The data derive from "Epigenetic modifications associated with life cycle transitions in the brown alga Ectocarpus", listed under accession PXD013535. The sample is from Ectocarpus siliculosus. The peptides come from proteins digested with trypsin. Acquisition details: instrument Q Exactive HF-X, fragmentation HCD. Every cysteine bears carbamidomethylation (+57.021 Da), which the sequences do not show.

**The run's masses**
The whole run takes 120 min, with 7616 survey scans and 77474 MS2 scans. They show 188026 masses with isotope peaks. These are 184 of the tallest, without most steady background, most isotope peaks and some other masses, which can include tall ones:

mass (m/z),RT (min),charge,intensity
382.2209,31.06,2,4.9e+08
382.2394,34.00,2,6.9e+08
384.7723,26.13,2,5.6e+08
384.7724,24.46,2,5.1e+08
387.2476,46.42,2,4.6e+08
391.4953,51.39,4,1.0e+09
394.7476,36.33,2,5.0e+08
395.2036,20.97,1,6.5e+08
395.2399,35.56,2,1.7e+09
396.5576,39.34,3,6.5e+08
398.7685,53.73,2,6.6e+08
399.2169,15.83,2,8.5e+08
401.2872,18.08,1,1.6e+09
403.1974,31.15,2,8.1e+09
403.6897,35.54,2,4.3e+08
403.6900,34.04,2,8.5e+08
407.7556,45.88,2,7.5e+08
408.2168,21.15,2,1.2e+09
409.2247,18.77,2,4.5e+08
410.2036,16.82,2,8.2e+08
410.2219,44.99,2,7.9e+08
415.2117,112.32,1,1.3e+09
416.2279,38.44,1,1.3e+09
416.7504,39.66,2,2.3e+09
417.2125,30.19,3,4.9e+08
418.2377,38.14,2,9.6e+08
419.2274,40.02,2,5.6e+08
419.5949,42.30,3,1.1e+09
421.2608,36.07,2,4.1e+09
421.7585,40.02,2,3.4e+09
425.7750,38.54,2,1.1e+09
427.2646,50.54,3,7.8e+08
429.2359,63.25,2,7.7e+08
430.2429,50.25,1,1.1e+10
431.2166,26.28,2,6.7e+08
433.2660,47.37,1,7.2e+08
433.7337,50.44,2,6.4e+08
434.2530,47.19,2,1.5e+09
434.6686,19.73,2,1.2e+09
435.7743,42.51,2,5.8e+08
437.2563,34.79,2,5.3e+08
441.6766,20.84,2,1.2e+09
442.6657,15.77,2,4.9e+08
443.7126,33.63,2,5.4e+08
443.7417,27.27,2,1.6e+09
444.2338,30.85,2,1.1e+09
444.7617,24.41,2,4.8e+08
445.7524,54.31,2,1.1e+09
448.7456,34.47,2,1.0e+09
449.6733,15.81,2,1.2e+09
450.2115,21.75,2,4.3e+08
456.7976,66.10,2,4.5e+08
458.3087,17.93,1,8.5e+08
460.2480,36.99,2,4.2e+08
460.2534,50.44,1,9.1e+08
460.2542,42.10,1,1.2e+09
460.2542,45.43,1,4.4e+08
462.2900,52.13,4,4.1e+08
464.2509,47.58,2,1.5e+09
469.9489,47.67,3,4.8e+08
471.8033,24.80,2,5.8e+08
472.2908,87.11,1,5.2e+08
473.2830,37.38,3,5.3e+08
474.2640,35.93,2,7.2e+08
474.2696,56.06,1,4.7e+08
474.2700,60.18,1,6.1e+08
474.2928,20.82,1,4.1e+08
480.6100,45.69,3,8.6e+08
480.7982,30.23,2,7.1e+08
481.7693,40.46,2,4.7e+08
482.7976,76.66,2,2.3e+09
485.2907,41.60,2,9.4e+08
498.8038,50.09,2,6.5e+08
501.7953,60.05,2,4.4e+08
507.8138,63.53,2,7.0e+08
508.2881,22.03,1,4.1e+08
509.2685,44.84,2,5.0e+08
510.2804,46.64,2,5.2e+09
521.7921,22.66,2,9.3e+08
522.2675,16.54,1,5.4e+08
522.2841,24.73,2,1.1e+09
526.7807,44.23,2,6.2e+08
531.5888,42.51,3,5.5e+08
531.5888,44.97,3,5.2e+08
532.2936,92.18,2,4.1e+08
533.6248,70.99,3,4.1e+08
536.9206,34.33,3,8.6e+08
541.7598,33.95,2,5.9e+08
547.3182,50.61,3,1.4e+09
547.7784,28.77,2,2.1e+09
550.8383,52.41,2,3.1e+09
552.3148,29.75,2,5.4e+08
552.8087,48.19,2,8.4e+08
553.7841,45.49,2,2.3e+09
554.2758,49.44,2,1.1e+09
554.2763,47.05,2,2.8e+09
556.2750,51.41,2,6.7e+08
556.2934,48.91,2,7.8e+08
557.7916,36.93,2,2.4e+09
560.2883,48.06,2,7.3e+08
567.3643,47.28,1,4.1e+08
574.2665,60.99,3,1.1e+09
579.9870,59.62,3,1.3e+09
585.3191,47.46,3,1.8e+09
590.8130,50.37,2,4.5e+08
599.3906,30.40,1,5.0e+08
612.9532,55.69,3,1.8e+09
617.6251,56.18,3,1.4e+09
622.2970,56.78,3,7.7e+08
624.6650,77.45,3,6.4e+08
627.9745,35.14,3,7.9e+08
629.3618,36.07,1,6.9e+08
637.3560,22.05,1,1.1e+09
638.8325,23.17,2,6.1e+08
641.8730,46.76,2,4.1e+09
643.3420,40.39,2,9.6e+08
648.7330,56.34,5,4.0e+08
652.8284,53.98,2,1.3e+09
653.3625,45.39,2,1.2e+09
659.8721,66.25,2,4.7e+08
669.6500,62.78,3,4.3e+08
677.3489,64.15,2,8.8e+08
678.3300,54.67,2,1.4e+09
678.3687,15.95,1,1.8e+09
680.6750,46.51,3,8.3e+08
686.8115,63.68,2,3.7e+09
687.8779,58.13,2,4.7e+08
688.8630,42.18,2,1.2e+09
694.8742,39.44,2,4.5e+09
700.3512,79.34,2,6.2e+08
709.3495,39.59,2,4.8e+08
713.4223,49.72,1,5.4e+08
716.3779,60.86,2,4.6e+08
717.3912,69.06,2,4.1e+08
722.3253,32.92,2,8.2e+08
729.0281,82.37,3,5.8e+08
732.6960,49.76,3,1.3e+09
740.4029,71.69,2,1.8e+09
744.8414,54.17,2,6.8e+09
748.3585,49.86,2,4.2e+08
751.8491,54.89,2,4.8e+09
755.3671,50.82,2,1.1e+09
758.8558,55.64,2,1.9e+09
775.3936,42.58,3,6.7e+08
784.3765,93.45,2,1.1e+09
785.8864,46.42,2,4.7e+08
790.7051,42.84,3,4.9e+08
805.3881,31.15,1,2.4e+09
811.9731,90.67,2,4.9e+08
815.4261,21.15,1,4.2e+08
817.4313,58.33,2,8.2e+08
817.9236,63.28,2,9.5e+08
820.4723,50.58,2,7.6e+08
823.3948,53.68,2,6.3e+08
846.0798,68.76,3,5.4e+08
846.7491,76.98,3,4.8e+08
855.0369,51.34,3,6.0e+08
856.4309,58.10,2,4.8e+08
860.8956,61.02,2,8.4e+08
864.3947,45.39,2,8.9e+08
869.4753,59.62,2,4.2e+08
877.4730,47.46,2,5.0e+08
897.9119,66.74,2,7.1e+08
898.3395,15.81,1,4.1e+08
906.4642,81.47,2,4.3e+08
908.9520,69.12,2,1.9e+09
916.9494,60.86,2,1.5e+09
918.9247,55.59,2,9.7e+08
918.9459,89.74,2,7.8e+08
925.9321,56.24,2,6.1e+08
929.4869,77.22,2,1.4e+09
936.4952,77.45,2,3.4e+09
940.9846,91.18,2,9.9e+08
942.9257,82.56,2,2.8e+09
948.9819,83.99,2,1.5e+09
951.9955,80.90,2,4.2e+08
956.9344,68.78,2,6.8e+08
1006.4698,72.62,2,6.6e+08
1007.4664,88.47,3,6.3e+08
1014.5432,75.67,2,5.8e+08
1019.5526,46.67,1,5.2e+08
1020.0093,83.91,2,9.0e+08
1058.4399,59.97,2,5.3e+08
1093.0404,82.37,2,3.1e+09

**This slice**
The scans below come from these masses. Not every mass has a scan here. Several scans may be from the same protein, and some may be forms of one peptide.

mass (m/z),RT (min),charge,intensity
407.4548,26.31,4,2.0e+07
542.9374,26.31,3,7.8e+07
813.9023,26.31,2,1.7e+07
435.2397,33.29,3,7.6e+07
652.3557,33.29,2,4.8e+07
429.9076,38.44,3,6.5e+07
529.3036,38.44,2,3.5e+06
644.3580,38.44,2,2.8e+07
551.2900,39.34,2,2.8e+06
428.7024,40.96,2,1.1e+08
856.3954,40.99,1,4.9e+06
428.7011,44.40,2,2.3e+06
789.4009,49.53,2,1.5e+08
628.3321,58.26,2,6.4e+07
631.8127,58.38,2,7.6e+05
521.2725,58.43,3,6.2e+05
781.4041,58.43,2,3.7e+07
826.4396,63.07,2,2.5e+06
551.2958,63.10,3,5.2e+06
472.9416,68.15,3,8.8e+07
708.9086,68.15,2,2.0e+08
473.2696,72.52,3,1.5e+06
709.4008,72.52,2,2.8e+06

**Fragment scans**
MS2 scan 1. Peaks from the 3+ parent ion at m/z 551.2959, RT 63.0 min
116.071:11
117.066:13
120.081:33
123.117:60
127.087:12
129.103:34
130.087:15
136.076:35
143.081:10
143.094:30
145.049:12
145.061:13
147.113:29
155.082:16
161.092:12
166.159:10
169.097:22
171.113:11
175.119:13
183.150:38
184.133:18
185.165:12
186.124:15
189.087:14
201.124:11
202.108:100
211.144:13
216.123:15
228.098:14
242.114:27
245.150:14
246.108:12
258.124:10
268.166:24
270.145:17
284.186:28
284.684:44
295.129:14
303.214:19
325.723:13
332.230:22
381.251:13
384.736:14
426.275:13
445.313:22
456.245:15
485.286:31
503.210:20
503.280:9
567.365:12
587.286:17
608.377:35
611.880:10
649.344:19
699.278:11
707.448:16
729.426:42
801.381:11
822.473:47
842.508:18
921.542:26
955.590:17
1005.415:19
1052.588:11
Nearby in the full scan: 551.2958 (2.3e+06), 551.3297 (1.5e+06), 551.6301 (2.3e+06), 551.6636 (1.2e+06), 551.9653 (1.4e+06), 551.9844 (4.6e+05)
Suggested sequence: SGPLSSAMVDVYLGKK
Match confidence: 99%
Competing matches: none found
Protein: Chalcone Isomerase (CHI, D7FP06)
Ion assignments: y_1 = 147.113; y_3 = 332.230; y_4 = 445.313; y_5 = 608.377; y_6 = 707.448; y_7 = 822.473; y_8 = 921.542; y_9 = 1052.588; y_12^2+ = 649.344; y_14^3+ = 503.280; b_2 = 145.061; b_3 = 242.114; y_1-H2O = 129.103; y_1-NH3 = 130.087; a_2 = 117.066; internal-SSA-H2O = 228.098; internal-SSA = 246.108; internal-GPL = 268.166; internal-PLSSA = 456.245; internal-PLSSAM = 587.286; imm Y = 136.076

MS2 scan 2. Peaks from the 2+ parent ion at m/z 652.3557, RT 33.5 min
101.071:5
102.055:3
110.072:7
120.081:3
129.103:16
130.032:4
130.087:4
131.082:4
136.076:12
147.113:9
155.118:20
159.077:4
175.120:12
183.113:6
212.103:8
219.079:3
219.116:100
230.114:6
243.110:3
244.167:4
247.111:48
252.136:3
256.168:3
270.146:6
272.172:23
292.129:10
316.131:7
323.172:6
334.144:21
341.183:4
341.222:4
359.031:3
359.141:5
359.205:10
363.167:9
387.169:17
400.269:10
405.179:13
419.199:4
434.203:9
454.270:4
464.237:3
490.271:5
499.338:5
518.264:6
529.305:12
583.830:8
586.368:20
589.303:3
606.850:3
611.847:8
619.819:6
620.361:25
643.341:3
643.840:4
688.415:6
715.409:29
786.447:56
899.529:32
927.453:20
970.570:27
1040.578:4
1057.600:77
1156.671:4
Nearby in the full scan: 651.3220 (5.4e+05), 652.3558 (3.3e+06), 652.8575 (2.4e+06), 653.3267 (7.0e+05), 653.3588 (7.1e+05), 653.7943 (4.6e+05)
Suggested sequence: M[+15.9949]VSALAESVKPR
Match confidence: 99%
Competing matches: none found
Protein: Chalcone Isomerase (CHI, D7FP06)
Ion assignments: y_1 = 175.120; y_2 = 272.172; y_3 = 400.269; y_4 = 499.338; y_5 = 586.368; y_6 = 715.409; y_7 = 786.447; y_8 = 899.529; y_9 = 970.570; y_10 = 1057.600; y_10^2+ = 529.305; y_11 = 1156.671; b_2 = 247.111; b_3 = 334.144; b_4 = 405.179; b_5 = 518.264; b_6 = 589.303; y_10-NH3 = 1040.578; b_2-CH4SO = 183.113; b_3-CH4SO = 270.146; b_3-H2O = 316.131; b_4-CH4SO = 341.183; b_4-H2O = 387.169; a_2 = 219.116; a_5 = 490.271; precursor-CH4SO^2+ = 620.361; precursor-NH3^2+ = 643.840; internal-SA-CO = 131.082; internal-SA = 159.077; internal-ALA = 256.168; imm E = 102.055

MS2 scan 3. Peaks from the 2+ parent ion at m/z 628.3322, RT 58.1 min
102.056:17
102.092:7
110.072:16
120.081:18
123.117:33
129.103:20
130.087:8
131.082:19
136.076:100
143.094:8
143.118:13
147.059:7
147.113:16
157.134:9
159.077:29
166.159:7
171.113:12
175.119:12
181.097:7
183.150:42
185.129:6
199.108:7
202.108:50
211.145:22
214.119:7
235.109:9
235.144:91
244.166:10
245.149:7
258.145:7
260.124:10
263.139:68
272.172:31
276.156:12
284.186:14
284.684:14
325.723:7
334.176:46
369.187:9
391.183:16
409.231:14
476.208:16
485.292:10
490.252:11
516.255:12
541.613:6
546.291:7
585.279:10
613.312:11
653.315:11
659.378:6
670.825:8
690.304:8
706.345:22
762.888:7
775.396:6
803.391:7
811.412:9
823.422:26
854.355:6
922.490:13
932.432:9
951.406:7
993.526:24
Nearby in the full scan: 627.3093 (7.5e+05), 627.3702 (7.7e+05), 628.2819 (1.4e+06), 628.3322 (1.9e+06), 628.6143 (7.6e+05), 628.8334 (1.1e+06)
Suggested sequence: VYAVGLYVDEK
Match confidence: 99%
Competing matches: none found
Protein: Chalcone Isomerase (CHI, D7FP06)
Ion assignments: y_1 = 147.113; y_2 = 276.156; y_3 = 391.183; y_4 = 490.252; y_5 = 653.315; y_7 = 823.422; y_8 = 922.490; y_9 = 993.526; b_2 = 263.139; b_3 = 334.176; y_1-H2O = 129.103; y_1-NH3 = 130.087; y_2-H2O = 258.145; a_2 = 235.144; internal-AV-CO = 143.118; internal-AV = 171.113; internal-YA = 235.109; imm E = 102.056; imm Y = 136.076

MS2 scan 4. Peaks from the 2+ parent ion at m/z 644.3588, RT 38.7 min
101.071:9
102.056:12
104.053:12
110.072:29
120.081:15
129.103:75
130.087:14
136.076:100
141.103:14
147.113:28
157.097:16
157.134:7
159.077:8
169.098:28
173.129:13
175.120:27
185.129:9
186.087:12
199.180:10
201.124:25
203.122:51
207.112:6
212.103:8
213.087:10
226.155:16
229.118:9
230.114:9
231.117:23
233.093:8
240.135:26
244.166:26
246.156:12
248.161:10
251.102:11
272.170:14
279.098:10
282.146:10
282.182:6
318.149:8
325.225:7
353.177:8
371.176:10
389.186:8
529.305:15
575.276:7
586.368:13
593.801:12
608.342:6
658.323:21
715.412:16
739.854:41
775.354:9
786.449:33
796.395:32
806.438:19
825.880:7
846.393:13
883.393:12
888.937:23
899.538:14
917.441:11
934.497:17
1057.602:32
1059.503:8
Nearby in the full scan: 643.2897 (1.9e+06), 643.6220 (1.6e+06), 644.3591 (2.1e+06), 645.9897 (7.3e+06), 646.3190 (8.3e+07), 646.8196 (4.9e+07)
Compared with scan 2, the neutral mass is about 15.99 Da lighter. Shared peaks include that scan's y_1, y_2, y_5, y_6, y_7, y_8, y_10 and y_10^2+. Moved by the same mass: scan 2's b_2 to 231.117, b_3 to 318.149, b_4 to 389.186.
Suggested sequence: MVSALAESVKPR
Match confidence: 99%
Competing matches: none found
Protein: Chalcone Isomerase (CHI, D7FP06)
Ion assignments: y_1 = 175.120; y_2 = 272.170; y_5 = 586.368; y_6 = 715.412; y_7 = 786.449; y_8 = 899.538; y_10 = 1057.602; y_10^2+ = 529.305; b_2 = 231.117; b_3 = 318.149; b_4 = 389.186; b_4-H2O = 371.176; a_2 = 203.122; internal-VKP = 325.225; imm E = 102.056; imm M = 104.053

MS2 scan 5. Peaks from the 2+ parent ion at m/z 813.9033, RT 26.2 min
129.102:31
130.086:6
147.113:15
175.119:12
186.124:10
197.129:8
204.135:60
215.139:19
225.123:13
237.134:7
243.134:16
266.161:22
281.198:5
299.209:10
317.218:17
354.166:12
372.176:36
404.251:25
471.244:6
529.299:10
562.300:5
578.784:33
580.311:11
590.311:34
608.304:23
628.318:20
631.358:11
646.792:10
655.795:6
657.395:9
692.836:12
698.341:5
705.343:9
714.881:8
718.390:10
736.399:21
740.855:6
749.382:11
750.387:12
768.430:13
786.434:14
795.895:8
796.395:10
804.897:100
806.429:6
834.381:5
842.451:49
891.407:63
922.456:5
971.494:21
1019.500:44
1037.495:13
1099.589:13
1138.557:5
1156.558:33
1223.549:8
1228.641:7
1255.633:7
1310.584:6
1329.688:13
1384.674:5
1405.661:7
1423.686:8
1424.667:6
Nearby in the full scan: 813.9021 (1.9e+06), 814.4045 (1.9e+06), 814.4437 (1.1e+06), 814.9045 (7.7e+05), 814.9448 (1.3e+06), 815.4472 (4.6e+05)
Suggested sequence: ELEVHKGEDGESLGK
Match confidence: 99%
Competing matches: none found
Protein: Chalcone Isomerase (CHI, D7FP06)
Ion assignments: y_1 = 147.113; y_2 = 204.135; y_3 = 317.218; y_4 = 404.251; y_6 = 590.311; y_7 = 705.343; y_8 = 834.381; y_9 = 891.407; y_10 = 1019.500; y_11 = 1156.558; y_11^2+ = 578.784; y_12 = 1255.633; y_12^2+ = 628.318; y_13 = 1384.674; y_13^2+ = 692.836; y_14^2+ = 749.382; b_2 = 243.134; b_3 = 372.176; b_4 = 471.244; b_5 = 608.304; b_6 = 736.399; b_8 = 922.456; b_9 = 1037.495; b_11 = 1223.549; b_12 = 1310.584; b_12^2+ = 655.795; b_14^2+ = 740.855; y_1-H2O = 129.102; y_1-NH3 = 130.086; y_2-H2O = 186.124; y_3-H2O = 299.209; y_11-H2O = 1138.557; b_2-H2O = 225.123; b_3-H2O = 354.166; b_6-H2O = 718.390; b_12-H2O^2+ = 646.792; b_13-H2O = 1405.661; a_2 = 215.139; a_5 = 580.311; precursor-H2O^2+ = 804.897; internal-VH = 237.134; internal-HK = 266.161

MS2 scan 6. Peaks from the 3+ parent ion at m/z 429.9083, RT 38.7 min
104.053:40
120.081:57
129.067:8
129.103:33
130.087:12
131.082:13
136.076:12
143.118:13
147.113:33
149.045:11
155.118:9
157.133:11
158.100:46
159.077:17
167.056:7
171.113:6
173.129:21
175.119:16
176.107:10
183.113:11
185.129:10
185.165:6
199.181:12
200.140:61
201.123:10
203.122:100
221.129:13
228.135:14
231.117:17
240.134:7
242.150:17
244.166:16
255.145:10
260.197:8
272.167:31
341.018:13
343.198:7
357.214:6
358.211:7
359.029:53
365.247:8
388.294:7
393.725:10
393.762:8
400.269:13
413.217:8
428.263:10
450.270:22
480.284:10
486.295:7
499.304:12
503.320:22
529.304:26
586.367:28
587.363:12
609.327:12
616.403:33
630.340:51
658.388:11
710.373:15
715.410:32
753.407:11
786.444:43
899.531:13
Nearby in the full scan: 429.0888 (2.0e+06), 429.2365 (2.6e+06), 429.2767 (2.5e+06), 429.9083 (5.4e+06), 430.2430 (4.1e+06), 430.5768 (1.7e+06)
The same neutral mass as scan 4, in a different charge state and at about the same time. The peaks in common include scan 4's b_2, y_1, y_5, y_6, y_7, y_8 and y_10^2+.
Suggested sequence: MVSALAESVKPR
Match confidence: 99%
Competing matches: none found
Protein: Chalcone Isomerase (CHI, D7FP06)
Ion assignments: y_1 = 175.119; y_3 = 400.269; y_5 = 586.367; y_6 = 715.410; y_6^2+ = 358.211; y_7 = 786.444; y_7^2+ = 393.725; y_8 = 899.531; y_8^2+ = 450.270; y_10^2+ = 529.304; b_2 = 231.117; y_2-NH3 = 255.145; a_2 = 203.122; internal-SALA = 343.198; imm M = 104.053

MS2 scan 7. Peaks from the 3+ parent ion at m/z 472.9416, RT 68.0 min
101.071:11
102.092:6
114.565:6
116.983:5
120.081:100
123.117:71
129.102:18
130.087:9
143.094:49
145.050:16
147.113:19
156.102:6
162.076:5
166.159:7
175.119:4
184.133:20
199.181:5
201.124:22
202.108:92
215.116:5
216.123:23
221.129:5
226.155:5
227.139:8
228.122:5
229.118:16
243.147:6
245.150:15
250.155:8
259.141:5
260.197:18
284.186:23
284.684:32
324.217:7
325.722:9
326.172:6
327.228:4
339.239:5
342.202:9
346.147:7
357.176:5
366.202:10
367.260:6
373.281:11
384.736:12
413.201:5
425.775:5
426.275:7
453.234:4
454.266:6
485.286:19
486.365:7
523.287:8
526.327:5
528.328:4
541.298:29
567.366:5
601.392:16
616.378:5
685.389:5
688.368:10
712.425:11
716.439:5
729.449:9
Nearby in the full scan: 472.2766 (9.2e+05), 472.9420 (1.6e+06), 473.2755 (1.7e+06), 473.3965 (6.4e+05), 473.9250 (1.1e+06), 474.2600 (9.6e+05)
Suggested sequence: KPLDSFQDILLK
Match confidence: 99%
Competing matches: none found
Protein: Chalcone Isomerase (CHI, D7FP06)
Ion assignments: y_1 = 147.113; y_2 = 260.197; y_3 = 373.281; y_4 = 486.365; y_5 = 601.392; y_6 = 729.449; b_2 = 226.155; b_3 = 339.239; b_4 = 454.266; b_5 = 541.298; b_6 = 688.368; y_1-H2O = 129.102; y_1-NH3 = 130.087; y_6-NH3 = 712.425; b_5-H2O = 523.287; internal-PLD = 326.172; internal-DIL = 342.202; internal-QDI = 357.176; internal-PLDS = 413.201; imm Q = 101.071; imm F = 120.081

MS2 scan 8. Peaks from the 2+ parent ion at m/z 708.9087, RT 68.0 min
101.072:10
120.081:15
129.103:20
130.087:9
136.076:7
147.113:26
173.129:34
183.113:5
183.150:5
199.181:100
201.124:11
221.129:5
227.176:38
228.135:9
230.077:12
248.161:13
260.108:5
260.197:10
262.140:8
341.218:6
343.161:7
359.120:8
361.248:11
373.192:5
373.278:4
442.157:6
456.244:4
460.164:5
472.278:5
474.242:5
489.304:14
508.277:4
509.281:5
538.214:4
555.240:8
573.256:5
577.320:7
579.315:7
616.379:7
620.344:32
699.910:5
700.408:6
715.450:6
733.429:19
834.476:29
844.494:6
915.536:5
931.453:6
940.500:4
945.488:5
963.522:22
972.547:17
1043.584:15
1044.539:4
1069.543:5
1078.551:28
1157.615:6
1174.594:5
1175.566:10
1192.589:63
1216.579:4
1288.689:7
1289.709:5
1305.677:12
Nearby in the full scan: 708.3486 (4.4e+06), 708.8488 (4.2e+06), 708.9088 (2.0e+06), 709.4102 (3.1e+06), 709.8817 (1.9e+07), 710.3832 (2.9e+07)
Same neutral mass as scan 7, in a different charge state and at about the same time. The peaks in common include that scan's y_1, y_2 and y_3.
Suggested sequence: KPLDSFQDILLK
Match confidence: 90%
Competing matches: none found
Protein: Chalcone Isomerase (CHI, D7FP06)
Ion assignments: y_1 = 147.113; y_2 = 260.197; y_3 = 373.278; b_8 = 931.453; b_9 = 1044.539; b_10 = 1157.615; b_10^2+ = 579.315; y_1-H2O = 129.103; y_1-NH3 = 130.087; precursor-H2O^2+ = 699.910; imm Q = 101.072; imm F = 120.081; precursor-H2O^2+ 13C = 700.408

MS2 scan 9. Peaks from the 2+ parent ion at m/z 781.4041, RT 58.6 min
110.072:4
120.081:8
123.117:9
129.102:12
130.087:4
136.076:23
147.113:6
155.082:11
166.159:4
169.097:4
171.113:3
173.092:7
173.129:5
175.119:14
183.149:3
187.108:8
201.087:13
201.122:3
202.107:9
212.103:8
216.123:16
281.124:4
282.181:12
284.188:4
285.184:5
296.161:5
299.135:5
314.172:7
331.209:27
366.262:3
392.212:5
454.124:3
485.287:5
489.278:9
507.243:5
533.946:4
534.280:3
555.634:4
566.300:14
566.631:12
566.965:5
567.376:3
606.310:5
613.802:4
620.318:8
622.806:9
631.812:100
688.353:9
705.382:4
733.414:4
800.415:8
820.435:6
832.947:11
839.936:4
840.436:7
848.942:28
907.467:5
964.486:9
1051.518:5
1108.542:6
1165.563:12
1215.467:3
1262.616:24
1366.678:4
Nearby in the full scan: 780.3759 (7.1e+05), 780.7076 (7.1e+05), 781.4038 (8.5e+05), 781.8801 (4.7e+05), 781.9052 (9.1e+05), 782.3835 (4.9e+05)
Suggested sequence: VSLPGGSGSSLMGTGVR
Match confidence: 99%
Competing matches: none found
Protein: Chalcone Isomerase (CHI, D7FP06)
Ion assignments: y_1 = 175.119; y_3 = 331.209; y_5 = 489.278; y_6 = 620.318; y_8 = 820.435; y_9 = 907.467; y_10 = 964.486; y_11 = 1051.518; y_12 = 1108.542; y_13 = 1165.563; y_14 = 1262.616; y_14^2+ = 631.812; y_15^2+ = 688.353; b_2 = 187.108; y_14-H2O^2+ = 622.806; b_2-H2O = 169.097; b_3-H2O = 282.181; internal-PG = 155.082; internal-SL-CO = 173.129; internal-SL = 201.122; internal-PGG = 212.103; internal-PGGS = 299.135
Probable co-eluting peptide: EALMTTVHAM[+15.9949]TATQMVVDGTSK (3+, m/z 780.04): y_1 = 147.113; b_2 = 201.087; b_3 = 314.172; y_4 = 392.212; y_5 = 507.243; y_6 = 606.310; y_7 = 705.382

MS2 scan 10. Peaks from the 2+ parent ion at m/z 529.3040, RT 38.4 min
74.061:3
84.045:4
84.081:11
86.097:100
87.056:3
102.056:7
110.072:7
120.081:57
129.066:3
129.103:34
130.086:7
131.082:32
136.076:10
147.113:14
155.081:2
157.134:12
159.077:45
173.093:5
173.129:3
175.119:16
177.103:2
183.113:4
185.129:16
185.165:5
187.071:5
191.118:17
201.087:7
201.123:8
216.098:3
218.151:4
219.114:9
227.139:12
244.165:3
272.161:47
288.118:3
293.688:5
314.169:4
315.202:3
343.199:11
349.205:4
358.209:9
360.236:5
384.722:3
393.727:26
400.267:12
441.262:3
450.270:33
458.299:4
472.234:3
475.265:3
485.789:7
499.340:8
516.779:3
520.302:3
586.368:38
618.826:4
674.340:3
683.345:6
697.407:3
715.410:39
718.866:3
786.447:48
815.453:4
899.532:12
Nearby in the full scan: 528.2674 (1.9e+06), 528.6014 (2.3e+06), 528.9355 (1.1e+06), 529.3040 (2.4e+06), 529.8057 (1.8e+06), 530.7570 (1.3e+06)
Relative to scan 4, the neutral mass is about 230.11 Da lighter. The two peak together, so the shorter may have broken off the longer in the ion source. Recurring here: scan 4's y_1, y_5, y_6 and y_8. Moved by the same mass: scan 4's b_4 to 159.077 (b_2 here).
Suggested sequence: SALAESVKPR
Match confidence: 99%
Competing matches: none found
Protein: Chalcone Isomerase (CHI, D7FP06)
Ion assignments: y_1 = 175.119; y_3 = 400.267; y_4 = 499.340; y_5 = 586.368; y_5^2+ = 293.688; y_6 = 715.410; y_6^2+ = 358.209; y_8 = 899.532; y_8^2+ = 450.270; y_9^2+ = 485.789; b_2 = 159.077; b_3 = 272.161; b_4 = 343.199; y_6-H2O = 697.407; y_6-H2O^2+ = 349.205; y_8-H2O^2+ = 441.262; a_2 = 131.082; a_3 = 244.165; a_4 = 315.202; precursor-H2O^2+ = 520.302; internal-AL-CO = 157.134; internal-AE-CO = 173.093; internal-AL = 185.129; internal-AE = 201.087; internal-AES = 288.118; internal-LAE = 314.169; imm E-H2O = 84.045; imm K-NH3 = 84.081; imm L/I = 86.097; imm E = 102.056

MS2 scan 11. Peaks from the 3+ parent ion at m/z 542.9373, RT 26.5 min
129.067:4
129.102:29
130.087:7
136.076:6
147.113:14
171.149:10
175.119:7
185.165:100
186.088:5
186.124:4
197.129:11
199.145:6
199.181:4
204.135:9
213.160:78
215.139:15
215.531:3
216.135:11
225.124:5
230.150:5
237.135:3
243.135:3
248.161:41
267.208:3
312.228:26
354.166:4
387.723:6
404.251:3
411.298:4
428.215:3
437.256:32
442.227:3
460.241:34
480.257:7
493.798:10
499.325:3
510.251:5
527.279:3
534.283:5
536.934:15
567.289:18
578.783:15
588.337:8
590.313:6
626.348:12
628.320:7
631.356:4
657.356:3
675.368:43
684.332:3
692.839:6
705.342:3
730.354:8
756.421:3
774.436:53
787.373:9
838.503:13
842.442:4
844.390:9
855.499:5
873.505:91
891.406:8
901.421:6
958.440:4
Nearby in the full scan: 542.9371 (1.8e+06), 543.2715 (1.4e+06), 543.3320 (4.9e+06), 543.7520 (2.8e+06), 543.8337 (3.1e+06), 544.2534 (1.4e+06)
The same neutral mass as scan 5, at another charge and at about the same time. The peaks in common include scan 5's y_2, y_4, y_6, y_7, y_9, y_11^2+, y_12^2+ and y_13^2+.
Suggested sequence: ELEVHKGEDGESLGK
Match confidence: 90%
Competing matches: none found
Protein: Chalcone Isomerase (CHI, D7FP06)
Ion assignments: y_1 = 147.113; y_2 = 204.135; y_4 = 404.251; y_6 = 590.313; y_7 = 705.342; y_9 = 891.406; y_10^2+ = 510.251; y_11^2+ = 578.783; y_12^2+ = 628.320; y_13^2+ = 692.839; b_2 = 243.135; y_1-H2O = 129.102; y_1-NH3 = 130.087; y_2-H2O = 186.124; y_13-NH3^2+ = 684.332; b_2-H2O = 225.124; b_3-H2O = 354.166; a_2 = 215.139; precursor-H2O^3+ = 536.934
Probable co-eluting peptide: VIVVSKPDTK (2+, m/z 543.33): b_2 = 213.160; y_2 = 248.161; b_3 = 312.228; b_4 = 411.298; y_4 = 460.241; y_5 = 588.337; y_6 = 675.368; y_7 = 774.436; b_8 = 838.503; y_8 = 873.505

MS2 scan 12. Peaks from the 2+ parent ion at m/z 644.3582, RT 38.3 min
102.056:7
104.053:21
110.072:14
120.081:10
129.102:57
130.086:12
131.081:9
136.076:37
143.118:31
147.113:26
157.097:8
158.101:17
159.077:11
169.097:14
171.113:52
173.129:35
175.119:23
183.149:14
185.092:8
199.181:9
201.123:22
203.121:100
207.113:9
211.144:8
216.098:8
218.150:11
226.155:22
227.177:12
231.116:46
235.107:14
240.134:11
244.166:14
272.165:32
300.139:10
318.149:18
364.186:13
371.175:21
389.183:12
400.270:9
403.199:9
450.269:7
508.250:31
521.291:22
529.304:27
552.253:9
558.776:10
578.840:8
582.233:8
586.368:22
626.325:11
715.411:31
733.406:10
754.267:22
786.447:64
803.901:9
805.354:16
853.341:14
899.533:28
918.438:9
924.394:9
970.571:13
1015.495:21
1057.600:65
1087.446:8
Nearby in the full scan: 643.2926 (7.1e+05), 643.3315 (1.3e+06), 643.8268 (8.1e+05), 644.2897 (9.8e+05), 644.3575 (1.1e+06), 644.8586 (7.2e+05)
Same precursor as scan 4 and at about the same time. Shared peaks include that scan's b_4, y_1, y_5, y_6, y_7, y_8, y_10 and y_10^2+.
Suggested sequence: MVSALAESVKPR
Match confidence: 99%
Competing matches: none found
Protein: Chalcone Isomerase (CHI, D7FP06)
Ion assignments: y_1 = 175.119; y_3 = 400.270; y_5 = 586.368; y_6 = 715.411; y_7 = 786.447; y_8 = 899.533; y_8^2+ = 450.269; y_9 = 970.571; y_10 = 1057.600; y_10^2+ = 529.304; y_11^2+ = 578.840; b_2 = 231.116; b_3 = 318.149; b_4 = 389.183; b_3-H2O = 300.139; b_4-H2O = 371.175; a_2 = 203.121; internal-SA-CO = 131.081; internal-SA = 159.077; internal-KP = 226.155; imm E = 102.056; imm M = 104.053

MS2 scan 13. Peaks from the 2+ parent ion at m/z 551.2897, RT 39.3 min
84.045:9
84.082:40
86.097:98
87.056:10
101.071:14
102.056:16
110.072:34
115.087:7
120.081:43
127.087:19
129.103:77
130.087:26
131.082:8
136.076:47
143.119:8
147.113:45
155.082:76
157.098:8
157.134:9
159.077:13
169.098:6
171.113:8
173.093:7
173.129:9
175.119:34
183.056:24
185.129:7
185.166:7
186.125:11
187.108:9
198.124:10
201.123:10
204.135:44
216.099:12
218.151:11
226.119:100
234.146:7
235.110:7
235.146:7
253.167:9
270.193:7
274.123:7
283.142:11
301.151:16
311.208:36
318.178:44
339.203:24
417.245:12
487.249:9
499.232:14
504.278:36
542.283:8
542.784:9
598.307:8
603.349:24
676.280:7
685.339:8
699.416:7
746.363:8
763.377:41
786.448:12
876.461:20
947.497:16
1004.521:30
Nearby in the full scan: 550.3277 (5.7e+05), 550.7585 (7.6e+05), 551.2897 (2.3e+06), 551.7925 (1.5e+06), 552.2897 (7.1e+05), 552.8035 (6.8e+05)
Suggested sequence: PGALCVSVNGK
Match confidence: 99%
Competing matches: none found
Protein: Chalcone Isomerase (CHI, D7FP06)
Ion assignments: y_1 = 147.113; y_2 = 204.135; y_3 = 318.178; y_4 = 417.245; y_5 = 504.278; y_6 = 603.349; y_7 = 763.377; y_8 = 876.461; y_9 = 947.497; y_10 = 1004.521; b_2 = 155.082; b_3 = 226.119; b_4 = 339.203; b_5 = 499.232; b_6 = 598.307; b_7 = 685.339; y_1-H2O = 129.103; y_1-NH3 = 130.087; y_2-H2O = 186.125; y_2-NH3 = 187.108; y_3-NH3 = 301.151; y_5-NH3 = 487.249; a_2 = 127.087; a_3 = 198.124; a_4 = 311.208; precursor-H2O^2+ = 542.283; internal-AL-CO = 157.134; internal-AL = 185.129; internal-LC = 274.123; imm K-NH3 = 84.082; imm L/I = 86.097; imm N = 87.056; precursor-H2O^2+ 13C = 542.784

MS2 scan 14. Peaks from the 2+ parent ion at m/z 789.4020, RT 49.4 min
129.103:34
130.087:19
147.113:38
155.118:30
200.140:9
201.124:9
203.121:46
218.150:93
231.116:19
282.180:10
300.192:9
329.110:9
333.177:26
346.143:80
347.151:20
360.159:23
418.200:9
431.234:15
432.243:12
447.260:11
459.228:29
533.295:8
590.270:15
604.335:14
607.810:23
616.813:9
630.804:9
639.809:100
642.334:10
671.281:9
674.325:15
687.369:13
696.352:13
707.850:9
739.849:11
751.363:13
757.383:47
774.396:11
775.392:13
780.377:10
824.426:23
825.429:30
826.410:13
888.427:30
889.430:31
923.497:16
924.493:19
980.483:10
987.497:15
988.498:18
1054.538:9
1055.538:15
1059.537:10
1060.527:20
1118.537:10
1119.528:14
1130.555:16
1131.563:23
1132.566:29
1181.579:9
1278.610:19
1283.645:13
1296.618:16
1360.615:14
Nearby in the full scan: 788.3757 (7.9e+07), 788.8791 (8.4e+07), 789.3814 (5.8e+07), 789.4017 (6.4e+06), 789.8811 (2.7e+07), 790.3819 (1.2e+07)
Compared with scan 9, the neutral mass is about 16.00 Da heavier. Moved by the same mass, divided by the ion's charge: scan 9's y_10 to 980.483, y_14 to 1278.610, y_14^2+ to 639.809, y_15^2+ to 696.352.
Suggested sequence: VSLPGGSGSSLM[+15.9949]GTGVR
Match confidence: 90%
Competing matches: none found
Protein: Chalcone Isomerase (CHI, D7FP06)
Ion assignments: y_10 = 980.483; y_14 = 1278.610; y_14^2+ = 639.809; y_15^2+ = 696.352; b_3 = 300.192; y_14-CH4SO^2+ = 607.810; y_14-H2O^2+ = 630.804; b_3-H2O = 282.180

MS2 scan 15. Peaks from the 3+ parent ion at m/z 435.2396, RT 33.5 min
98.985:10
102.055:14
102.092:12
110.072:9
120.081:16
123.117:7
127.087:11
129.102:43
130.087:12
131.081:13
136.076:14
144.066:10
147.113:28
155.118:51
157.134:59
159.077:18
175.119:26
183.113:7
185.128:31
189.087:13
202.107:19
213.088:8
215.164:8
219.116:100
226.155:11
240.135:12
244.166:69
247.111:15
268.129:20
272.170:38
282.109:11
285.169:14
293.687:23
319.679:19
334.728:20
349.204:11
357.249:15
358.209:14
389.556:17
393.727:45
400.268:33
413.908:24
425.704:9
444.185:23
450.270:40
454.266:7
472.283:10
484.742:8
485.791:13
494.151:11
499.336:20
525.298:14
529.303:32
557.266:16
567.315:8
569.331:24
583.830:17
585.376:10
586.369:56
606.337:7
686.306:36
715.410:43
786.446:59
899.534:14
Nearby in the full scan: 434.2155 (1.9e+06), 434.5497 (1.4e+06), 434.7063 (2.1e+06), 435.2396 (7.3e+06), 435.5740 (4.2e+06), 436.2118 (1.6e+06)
The same neutral mass as scan 2, at another charge and at about the same time. Shared peaks include scan 2's y_2, y_3, y_4, y_5, y_6, y_7, y_8 and y_10^2+.
Suggested sequence: M[+15.9949]VSALAESVKPR
Match confidence: 99%
Competing matches: none found
Protein: Chalcone Isomerase (CHI, D7FP06)
Ion assignments: y_1 = 175.119; y_2 = 272.170; y_3 = 400.268; y_4 = 499.336; y_5 = 586.369; y_5^2+ = 293.687; y_6 = 715.410; y_6^2+ = 358.209; y_7 = 786.446; y_7^2+ = 393.727; y_8 = 899.534; y_8^2+ = 450.270; y_9^2+ = 485.791; y_10^2+ = 529.303; b_2 = 247.111; y_6-H2O^2+ = 349.204; b_2-CH4SO = 183.113; b_5-CH4SO = 454.266; a_2 = 219.116; precursor-CH4SO^3+ = 413.908; internal-SA-CO = 131.081; internal-AL-CO = 157.134; internal-SA = 159.077; internal-AL = 185.128; internal-KP = 226.155; imm E = 102.055

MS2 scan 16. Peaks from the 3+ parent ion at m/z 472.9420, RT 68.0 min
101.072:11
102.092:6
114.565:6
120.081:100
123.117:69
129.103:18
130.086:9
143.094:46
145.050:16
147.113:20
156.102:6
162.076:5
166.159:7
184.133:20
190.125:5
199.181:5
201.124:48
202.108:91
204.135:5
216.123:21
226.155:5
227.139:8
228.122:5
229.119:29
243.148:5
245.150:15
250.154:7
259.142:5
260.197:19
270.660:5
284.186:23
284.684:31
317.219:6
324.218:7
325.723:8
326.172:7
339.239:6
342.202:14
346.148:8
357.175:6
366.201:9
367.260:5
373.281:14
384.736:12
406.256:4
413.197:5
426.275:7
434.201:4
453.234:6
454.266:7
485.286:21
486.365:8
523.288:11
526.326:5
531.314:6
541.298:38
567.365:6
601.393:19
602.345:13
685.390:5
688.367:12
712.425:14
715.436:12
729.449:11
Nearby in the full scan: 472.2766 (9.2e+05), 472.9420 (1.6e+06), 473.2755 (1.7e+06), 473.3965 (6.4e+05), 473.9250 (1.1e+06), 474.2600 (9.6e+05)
The same precursor as scan 7 and at about the same time. The peaks in common include scan 7's b_5, b_6, y_1, y_2, y_3, y_4, y_5 and y_6.
Suggested sequence: KPLDSFQDILLK
Match confidence: 99%
Competing matches: none found
Protein: Chalcone Isomerase (CHI, D7FP06)
Ion assignments: y_1 = 147.113; y_2 = 260.197; y_3 = 373.281; y_4 = 486.365; y_5 = 601.393; y_6 = 729.449; b_2 = 226.155; b_3 = 339.239; b_4 = 454.266; b_5 = 541.298; b_6 = 688.367; y_1-H2O = 129.103; y_1-NH3 = 130.086; y_6-NH3 = 712.425; b_5-H2O = 523.288; internal-PLD = 326.172; internal-QDI = 357.175; imm Q = 101.072; imm F = 120.081
Probable co-eluting peptide: DLLAVDLGK (2+, m/z 472.28): y_2 = 204.135; b_2 = 229.119; y_3 = 317.219; b_3 = 342.202; y_5 = 531.314; y_7 = 715.436

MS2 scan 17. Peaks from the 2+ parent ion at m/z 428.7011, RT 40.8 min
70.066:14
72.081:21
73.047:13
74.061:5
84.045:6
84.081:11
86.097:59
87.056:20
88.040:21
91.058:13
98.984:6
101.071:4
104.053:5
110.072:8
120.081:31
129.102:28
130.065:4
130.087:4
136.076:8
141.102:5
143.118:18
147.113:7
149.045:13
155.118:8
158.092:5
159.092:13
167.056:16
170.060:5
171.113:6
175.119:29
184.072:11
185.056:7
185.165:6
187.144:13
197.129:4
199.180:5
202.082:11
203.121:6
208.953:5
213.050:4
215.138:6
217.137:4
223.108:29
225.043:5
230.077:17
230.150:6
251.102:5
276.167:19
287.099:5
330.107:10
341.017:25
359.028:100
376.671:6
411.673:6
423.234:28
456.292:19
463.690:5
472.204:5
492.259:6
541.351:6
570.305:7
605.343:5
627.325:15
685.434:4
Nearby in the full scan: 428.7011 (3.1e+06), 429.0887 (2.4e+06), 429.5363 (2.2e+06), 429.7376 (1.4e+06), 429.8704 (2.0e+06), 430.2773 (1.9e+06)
Suggested sequence: NDGFFTR
Match confidence: 99%
Competing matches: none found
Protein: Chalcone Isomerase (CHI, D7FP06)
Ion assignments: y_1 = 175.119; y_2 = 276.167; y_3 = 423.234; y_4 = 570.305; y_5 = 627.325; b_2 = 230.077; b_3 = 287.099; y_1-NH3 = 158.092; b_2-NH3 = 213.050; a_1 = 87.056; a_2 = 202.082; imm T = 74.061; imm D = 88.040; imm F = 120.081

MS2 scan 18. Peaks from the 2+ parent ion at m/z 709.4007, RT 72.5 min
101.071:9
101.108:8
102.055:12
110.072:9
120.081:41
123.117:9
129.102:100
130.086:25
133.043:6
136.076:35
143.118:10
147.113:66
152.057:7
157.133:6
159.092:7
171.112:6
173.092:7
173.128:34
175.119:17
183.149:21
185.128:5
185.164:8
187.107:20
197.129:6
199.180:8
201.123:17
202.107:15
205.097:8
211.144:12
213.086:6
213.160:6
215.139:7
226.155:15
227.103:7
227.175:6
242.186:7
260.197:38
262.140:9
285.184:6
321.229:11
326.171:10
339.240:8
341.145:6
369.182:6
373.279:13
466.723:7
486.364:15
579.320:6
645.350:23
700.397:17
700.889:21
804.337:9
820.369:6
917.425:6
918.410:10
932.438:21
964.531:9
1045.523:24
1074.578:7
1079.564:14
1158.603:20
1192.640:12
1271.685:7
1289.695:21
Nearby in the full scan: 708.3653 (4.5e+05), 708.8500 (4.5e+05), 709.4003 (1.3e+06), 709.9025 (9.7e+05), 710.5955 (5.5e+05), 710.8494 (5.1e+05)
Against scan 16, this peptide measures about 0.98 Da heavier. Shared peaks include that scan's b_2, b_3, y_1, y_2, y_3 and y_4.
Suggested sequence: KPLDSFQ[+0.9840]DILLK
Match confidence: 95%
Competing matches: none found
Protein: Chalcone Isomerase (CHI, D7FP06)
Ion assignments: y_1 = 147.113; y_2 = 260.197; y_3 = 373.279; y_4 = 486.364; y_8 = 964.531; y_9 = 1079.564; y_10 = 1192.640; y_11 = 1289.695; y_11^2+ = 645.350; b_2 = 226.155; b_3 = 339.240; b_8 = 932.438; b_8^2+ = 466.723; b_9 = 1045.523; b_10 = 1158.603; b_11 = 1271.685; y_1-H2O = 129.102; y_1-NH3 = 130.086; y_2-H2O = 242.186; b_3-H2O = 321.229; a_1 = 101.108; precursor-H2O^2+ = 700.397; precursor-NH3^2+ = 700.889; internal-PL-CO = 183.149; internal-IL-CO = 199.180; internal-PL = 211.144; internal-IL = 227.175; internal-PLD = 326.171; imm F = 120.081

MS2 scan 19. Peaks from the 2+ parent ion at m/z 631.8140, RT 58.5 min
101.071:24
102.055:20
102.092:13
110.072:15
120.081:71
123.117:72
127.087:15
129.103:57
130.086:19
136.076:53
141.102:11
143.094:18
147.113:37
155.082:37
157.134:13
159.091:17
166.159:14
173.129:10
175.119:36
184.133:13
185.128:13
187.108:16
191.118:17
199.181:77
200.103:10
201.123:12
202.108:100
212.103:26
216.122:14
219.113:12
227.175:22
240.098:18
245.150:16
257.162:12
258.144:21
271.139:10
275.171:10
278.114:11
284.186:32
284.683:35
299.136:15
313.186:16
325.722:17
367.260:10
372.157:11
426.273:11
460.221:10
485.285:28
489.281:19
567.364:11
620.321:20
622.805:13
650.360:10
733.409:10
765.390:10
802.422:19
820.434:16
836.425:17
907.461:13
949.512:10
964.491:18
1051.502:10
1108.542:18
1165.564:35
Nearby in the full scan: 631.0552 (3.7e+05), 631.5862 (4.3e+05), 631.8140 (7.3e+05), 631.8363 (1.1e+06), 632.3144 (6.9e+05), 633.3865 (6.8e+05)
Compared with scan 9, this peptide measures about 299.18 Da lighter. The peaks in common include scan 9's y_1, y_5, y_6, y_8, y_9, y_10, y_12 and y_13.
Suggested sequence: PGGSGSSLMGTGVR
Match confidence: 99%
Competing matches: none found
Protein: Chalcone Isomerase (CHI, D7FP06)
Ion assignments: y_1 = 175.119; y_5 = 489.281; y_6 = 620.321; y_7 = 733.409; y_8 = 820.434; y_9 = 907.461; y_10 = 964.491; y_12 = 1108.542; y_13 = 1165.564; b_2 = 155.082; b_3 = 212.103; b_4 = 299.136; y_2-NH3 = 257.162; y_8-H2O = 802.422; a_2 = 127.087; a_4 = 271.139; precursor-H2O^2+ = 622.805; internal-TGV = 258.144

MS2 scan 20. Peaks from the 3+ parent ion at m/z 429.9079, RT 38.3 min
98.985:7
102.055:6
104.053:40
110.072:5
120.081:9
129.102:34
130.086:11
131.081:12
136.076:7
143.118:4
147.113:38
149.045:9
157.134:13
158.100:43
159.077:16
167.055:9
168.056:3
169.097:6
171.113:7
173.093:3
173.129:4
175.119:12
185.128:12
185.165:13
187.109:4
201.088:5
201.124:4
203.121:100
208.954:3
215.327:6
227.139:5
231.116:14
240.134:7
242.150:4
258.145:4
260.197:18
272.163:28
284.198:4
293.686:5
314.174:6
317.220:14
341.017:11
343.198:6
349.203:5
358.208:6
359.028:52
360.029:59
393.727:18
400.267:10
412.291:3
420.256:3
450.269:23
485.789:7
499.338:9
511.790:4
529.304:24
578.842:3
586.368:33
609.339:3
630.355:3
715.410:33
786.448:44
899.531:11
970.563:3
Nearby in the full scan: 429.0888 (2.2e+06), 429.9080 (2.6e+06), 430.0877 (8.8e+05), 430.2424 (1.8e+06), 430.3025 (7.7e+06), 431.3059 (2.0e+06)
Same neutral mass as scan 12, in a different charge state and at about the same time. Shared peaks include that scan's y_5, y_6, y_7, y_8, y_8^2+, y_9, y_10^2+ and y_11^2+.
Suggested sequence: MVSALAESVKPR
Match confidence: 99%
Competing matches: none found
Protein: Chalcone Isomerase (CHI, D7FP06)
Ion assignments: y_1 = 175.119; y_3 = 400.267; y_4 = 499.338; y_5 = 586.368; y_5^2+ = 293.686; y_6 = 715.410; y_6^2+ = 358.208; y_7 = 786.448; y_7^2+ = 393.727; y_8 = 899.531; y_8^2+ = 450.269; y_9 = 970.563; y_9^2+ = 485.789; y_10^2+ = 529.304; y_11^2+ = 578.842; b_2 = 231.116; y_6-H2O^2+ = 349.203; a_2 = 203.121; internal-SA-CO = 131.081; internal-AL-CO = 157.134; internal-SA = 159.077; internal-VS-H2O = 169.097; internal-AE-CO = 173.093; internal-AL = 185.128; internal-VS = 187.109; internal-AE = 201.088; internal-VSA-H2O = 240.134; internal-VSA = 258.145; internal-SAL = 272.163; internal-SALA = 343.198; imm E = 102.055; imm M = 104.053

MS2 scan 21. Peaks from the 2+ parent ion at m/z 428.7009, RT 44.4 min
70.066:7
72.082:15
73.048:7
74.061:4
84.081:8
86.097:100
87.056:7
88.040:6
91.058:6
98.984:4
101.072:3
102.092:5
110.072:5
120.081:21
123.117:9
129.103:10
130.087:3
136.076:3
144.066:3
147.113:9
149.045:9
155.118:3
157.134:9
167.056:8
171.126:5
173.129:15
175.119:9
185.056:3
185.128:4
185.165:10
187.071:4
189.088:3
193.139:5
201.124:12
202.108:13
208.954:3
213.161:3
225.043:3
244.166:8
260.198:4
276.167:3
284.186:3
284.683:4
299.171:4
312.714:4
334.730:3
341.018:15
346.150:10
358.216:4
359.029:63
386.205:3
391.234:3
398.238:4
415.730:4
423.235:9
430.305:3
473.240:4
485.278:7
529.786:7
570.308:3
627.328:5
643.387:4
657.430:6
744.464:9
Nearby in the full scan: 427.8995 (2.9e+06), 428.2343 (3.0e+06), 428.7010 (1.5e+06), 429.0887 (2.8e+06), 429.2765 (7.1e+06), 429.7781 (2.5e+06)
The same precursor as scan 17, but 4 min later. The peaks in common include that scan's y_1, y_2, y_3, y_4 and y_5.
Suggested sequence: NDGFFTR
Match confidence: 90%
Competing matches: none found
Protein: Chalcone Isomerase (CHI, D7FP06)
Ion assignments: y_1 = 175.119; y_2 = 276.167; y_3 = 423.235; y_4 = 570.308; y_5 = 627.328; a_1 = 87.056; imm T = 74.061; imm D = 88.040; imm F = 120.081

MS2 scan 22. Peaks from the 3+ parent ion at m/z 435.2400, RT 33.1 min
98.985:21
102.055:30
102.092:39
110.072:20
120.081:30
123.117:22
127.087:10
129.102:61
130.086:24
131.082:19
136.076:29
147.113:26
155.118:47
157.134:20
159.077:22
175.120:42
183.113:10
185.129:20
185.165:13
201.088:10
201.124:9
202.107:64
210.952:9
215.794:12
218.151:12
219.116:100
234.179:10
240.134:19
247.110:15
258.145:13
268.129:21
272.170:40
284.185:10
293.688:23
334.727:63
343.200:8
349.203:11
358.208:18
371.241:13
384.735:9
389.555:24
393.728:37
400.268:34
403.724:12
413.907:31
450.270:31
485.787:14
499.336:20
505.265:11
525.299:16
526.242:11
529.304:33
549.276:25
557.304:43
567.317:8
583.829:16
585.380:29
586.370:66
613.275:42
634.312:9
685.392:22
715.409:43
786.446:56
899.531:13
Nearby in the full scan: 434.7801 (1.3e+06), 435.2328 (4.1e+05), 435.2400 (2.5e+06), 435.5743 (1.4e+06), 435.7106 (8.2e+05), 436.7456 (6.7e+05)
The same precursor as scan 15 and at about the same time. Shared peaks include that scan's y_6, y_6^2+, y_7, y_7^2+, y_8, y_8^2+, y_9^2+ and y_10^2+.
Suggested sequence: M[+15.9949]VSALAESVKPR
Match confidence: 99%
Competing matches: none found
Protein: Chalcone Isomerase (CHI, D7FP06)
Ion assignments: y_1 = 175.120; y_2 = 272.170; y_3 = 400.268; y_4 = 499.336; y_5 = 586.370; y_5^2+ = 293.688; y_6 = 715.409; y_6^2+ = 358.208; y_7 = 786.446; y_7^2+ = 393.728; y_8 = 899.531; y_8^2+ = 450.270; y_9^2+ = 485.787; y_10^2+ = 529.304; b_2 = 247.110; y_6-H2O^2+ = 349.203; b_2-CH4SO = 183.113; a_2 = 219.116; precursor-CH4SO^3+ = 413.907; internal-VSA-H2O = 240.134; internal-VSA = 258.145; internal-SALA = 343.200; imm E = 102.055

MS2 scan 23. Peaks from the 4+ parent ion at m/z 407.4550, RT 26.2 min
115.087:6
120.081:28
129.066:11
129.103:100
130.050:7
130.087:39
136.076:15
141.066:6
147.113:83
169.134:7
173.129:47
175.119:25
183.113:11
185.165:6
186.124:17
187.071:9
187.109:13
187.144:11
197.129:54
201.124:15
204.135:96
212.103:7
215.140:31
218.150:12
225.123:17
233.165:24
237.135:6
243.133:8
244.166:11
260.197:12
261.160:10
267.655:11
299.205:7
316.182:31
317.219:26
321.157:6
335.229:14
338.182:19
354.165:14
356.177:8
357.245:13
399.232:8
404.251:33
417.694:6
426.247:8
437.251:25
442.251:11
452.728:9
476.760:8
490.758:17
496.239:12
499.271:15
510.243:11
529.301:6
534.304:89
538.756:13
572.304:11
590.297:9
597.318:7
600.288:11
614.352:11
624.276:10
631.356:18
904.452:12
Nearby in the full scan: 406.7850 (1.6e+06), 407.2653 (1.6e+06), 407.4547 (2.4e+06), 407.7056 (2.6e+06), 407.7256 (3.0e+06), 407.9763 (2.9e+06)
Same neutral mass as scan 11, in a different charge state and at about the same time. Recurring here: scan 11's b_2, y_1, y_2 and y_4.
Suggested sequence: ELEVHKGEDGESLGK
Match confidence: 90%
Competing matches: none found
Protein: Chalcone Isomerase (CHI, D7FP06)
Ion assignments: y_1 = 147.113; y_2 = 204.135; y_3 = 317.219; y_4 = 404.251; y_8^2+ = 417.694; b_2 = 243.133; y_1-H2O = 129.103; y_1-NH3 = 130.087; y_2-H2O = 186.124; y_2-NH3 = 187.109; y_6-H2O = 572.304; b_2-H2O = 225.123; b_3-H2O = 354.165; b_5-H2O = 590.297; b_8-H2O = 904.452; b_8-H2O^2+ = 452.728; b_9-H2O^2+ = 510.243; b_10-H2O^2+ = 538.756; a_2 = 215.140
Probable co-eluting peptide: KAVTEKEPNPPVYR (4+, m/z 407.73): y_1 = 175.119; b_3 = 299.205; y_2 = 338.182; y_3 = 437.251; b_5 = 529.301; y_4 = 534.304; y_5 = 631.356

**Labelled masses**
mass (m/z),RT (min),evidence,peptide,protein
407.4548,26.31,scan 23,ELEVHKGEDGESLGK,CHI
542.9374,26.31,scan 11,ELEVHKGEDGESLGK,CHI
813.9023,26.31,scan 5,ELEVHKGEDGESLGK,CHI
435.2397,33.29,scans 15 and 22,M[+15.9949]VSALAESVKPR,CHI
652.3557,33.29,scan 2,M[+15.9949]VSALAESVKPR,CHI
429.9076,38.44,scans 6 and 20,MVSALAESVKPR,CHI
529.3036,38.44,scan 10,SALAESVKPR,CHI
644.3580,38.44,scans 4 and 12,MVSALAESVKPR,CHI
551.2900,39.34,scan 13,PGALCVSVNGK,CHI
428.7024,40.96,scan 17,NDGFFTR,CHI
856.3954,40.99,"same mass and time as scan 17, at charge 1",NDGFFTR,CHI
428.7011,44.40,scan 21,NDGFFTR,CHI
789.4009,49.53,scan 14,VSLPGGSGSSLM[+15.9949]GTGVR,CHI
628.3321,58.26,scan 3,VYAVGLYVDEK,CHI
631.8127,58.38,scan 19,PGGSGSSLMGTGVR,CHI
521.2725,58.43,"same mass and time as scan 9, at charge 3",VSLPGGSGSSLMGTGVR,CHI
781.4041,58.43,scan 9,VSLPGGSGSSLMGTGVR,CHI
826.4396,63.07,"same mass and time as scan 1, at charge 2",SGPLSSAMVDVYLGKK,CHI
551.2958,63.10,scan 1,SGPLSSAMVDVYLGKK,CHI
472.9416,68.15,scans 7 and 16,KPLDSFQDILLK,CHI
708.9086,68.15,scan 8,KPLDSFQDILLK,CHI
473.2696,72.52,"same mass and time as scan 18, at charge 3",KPLDSFQ[+0.9840]DILLK,CHI
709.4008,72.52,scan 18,KPLDSFQ[+0.9840]DILLK,CHI

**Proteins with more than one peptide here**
- Scans 1, 2, 3, 4, 5, 6, 7, 8, 9, 10, 11, 12, 13, 14, 15, 16, 17, 18, 19, 20, 21, 22 and 23: 10 peptides of Chalcone Isomerase (CHI, D7FP06). These scans cover residues 46-62, 73-83, 88-109, 132-143, 149-160, 180-190 and 197-212 of its 232 residues.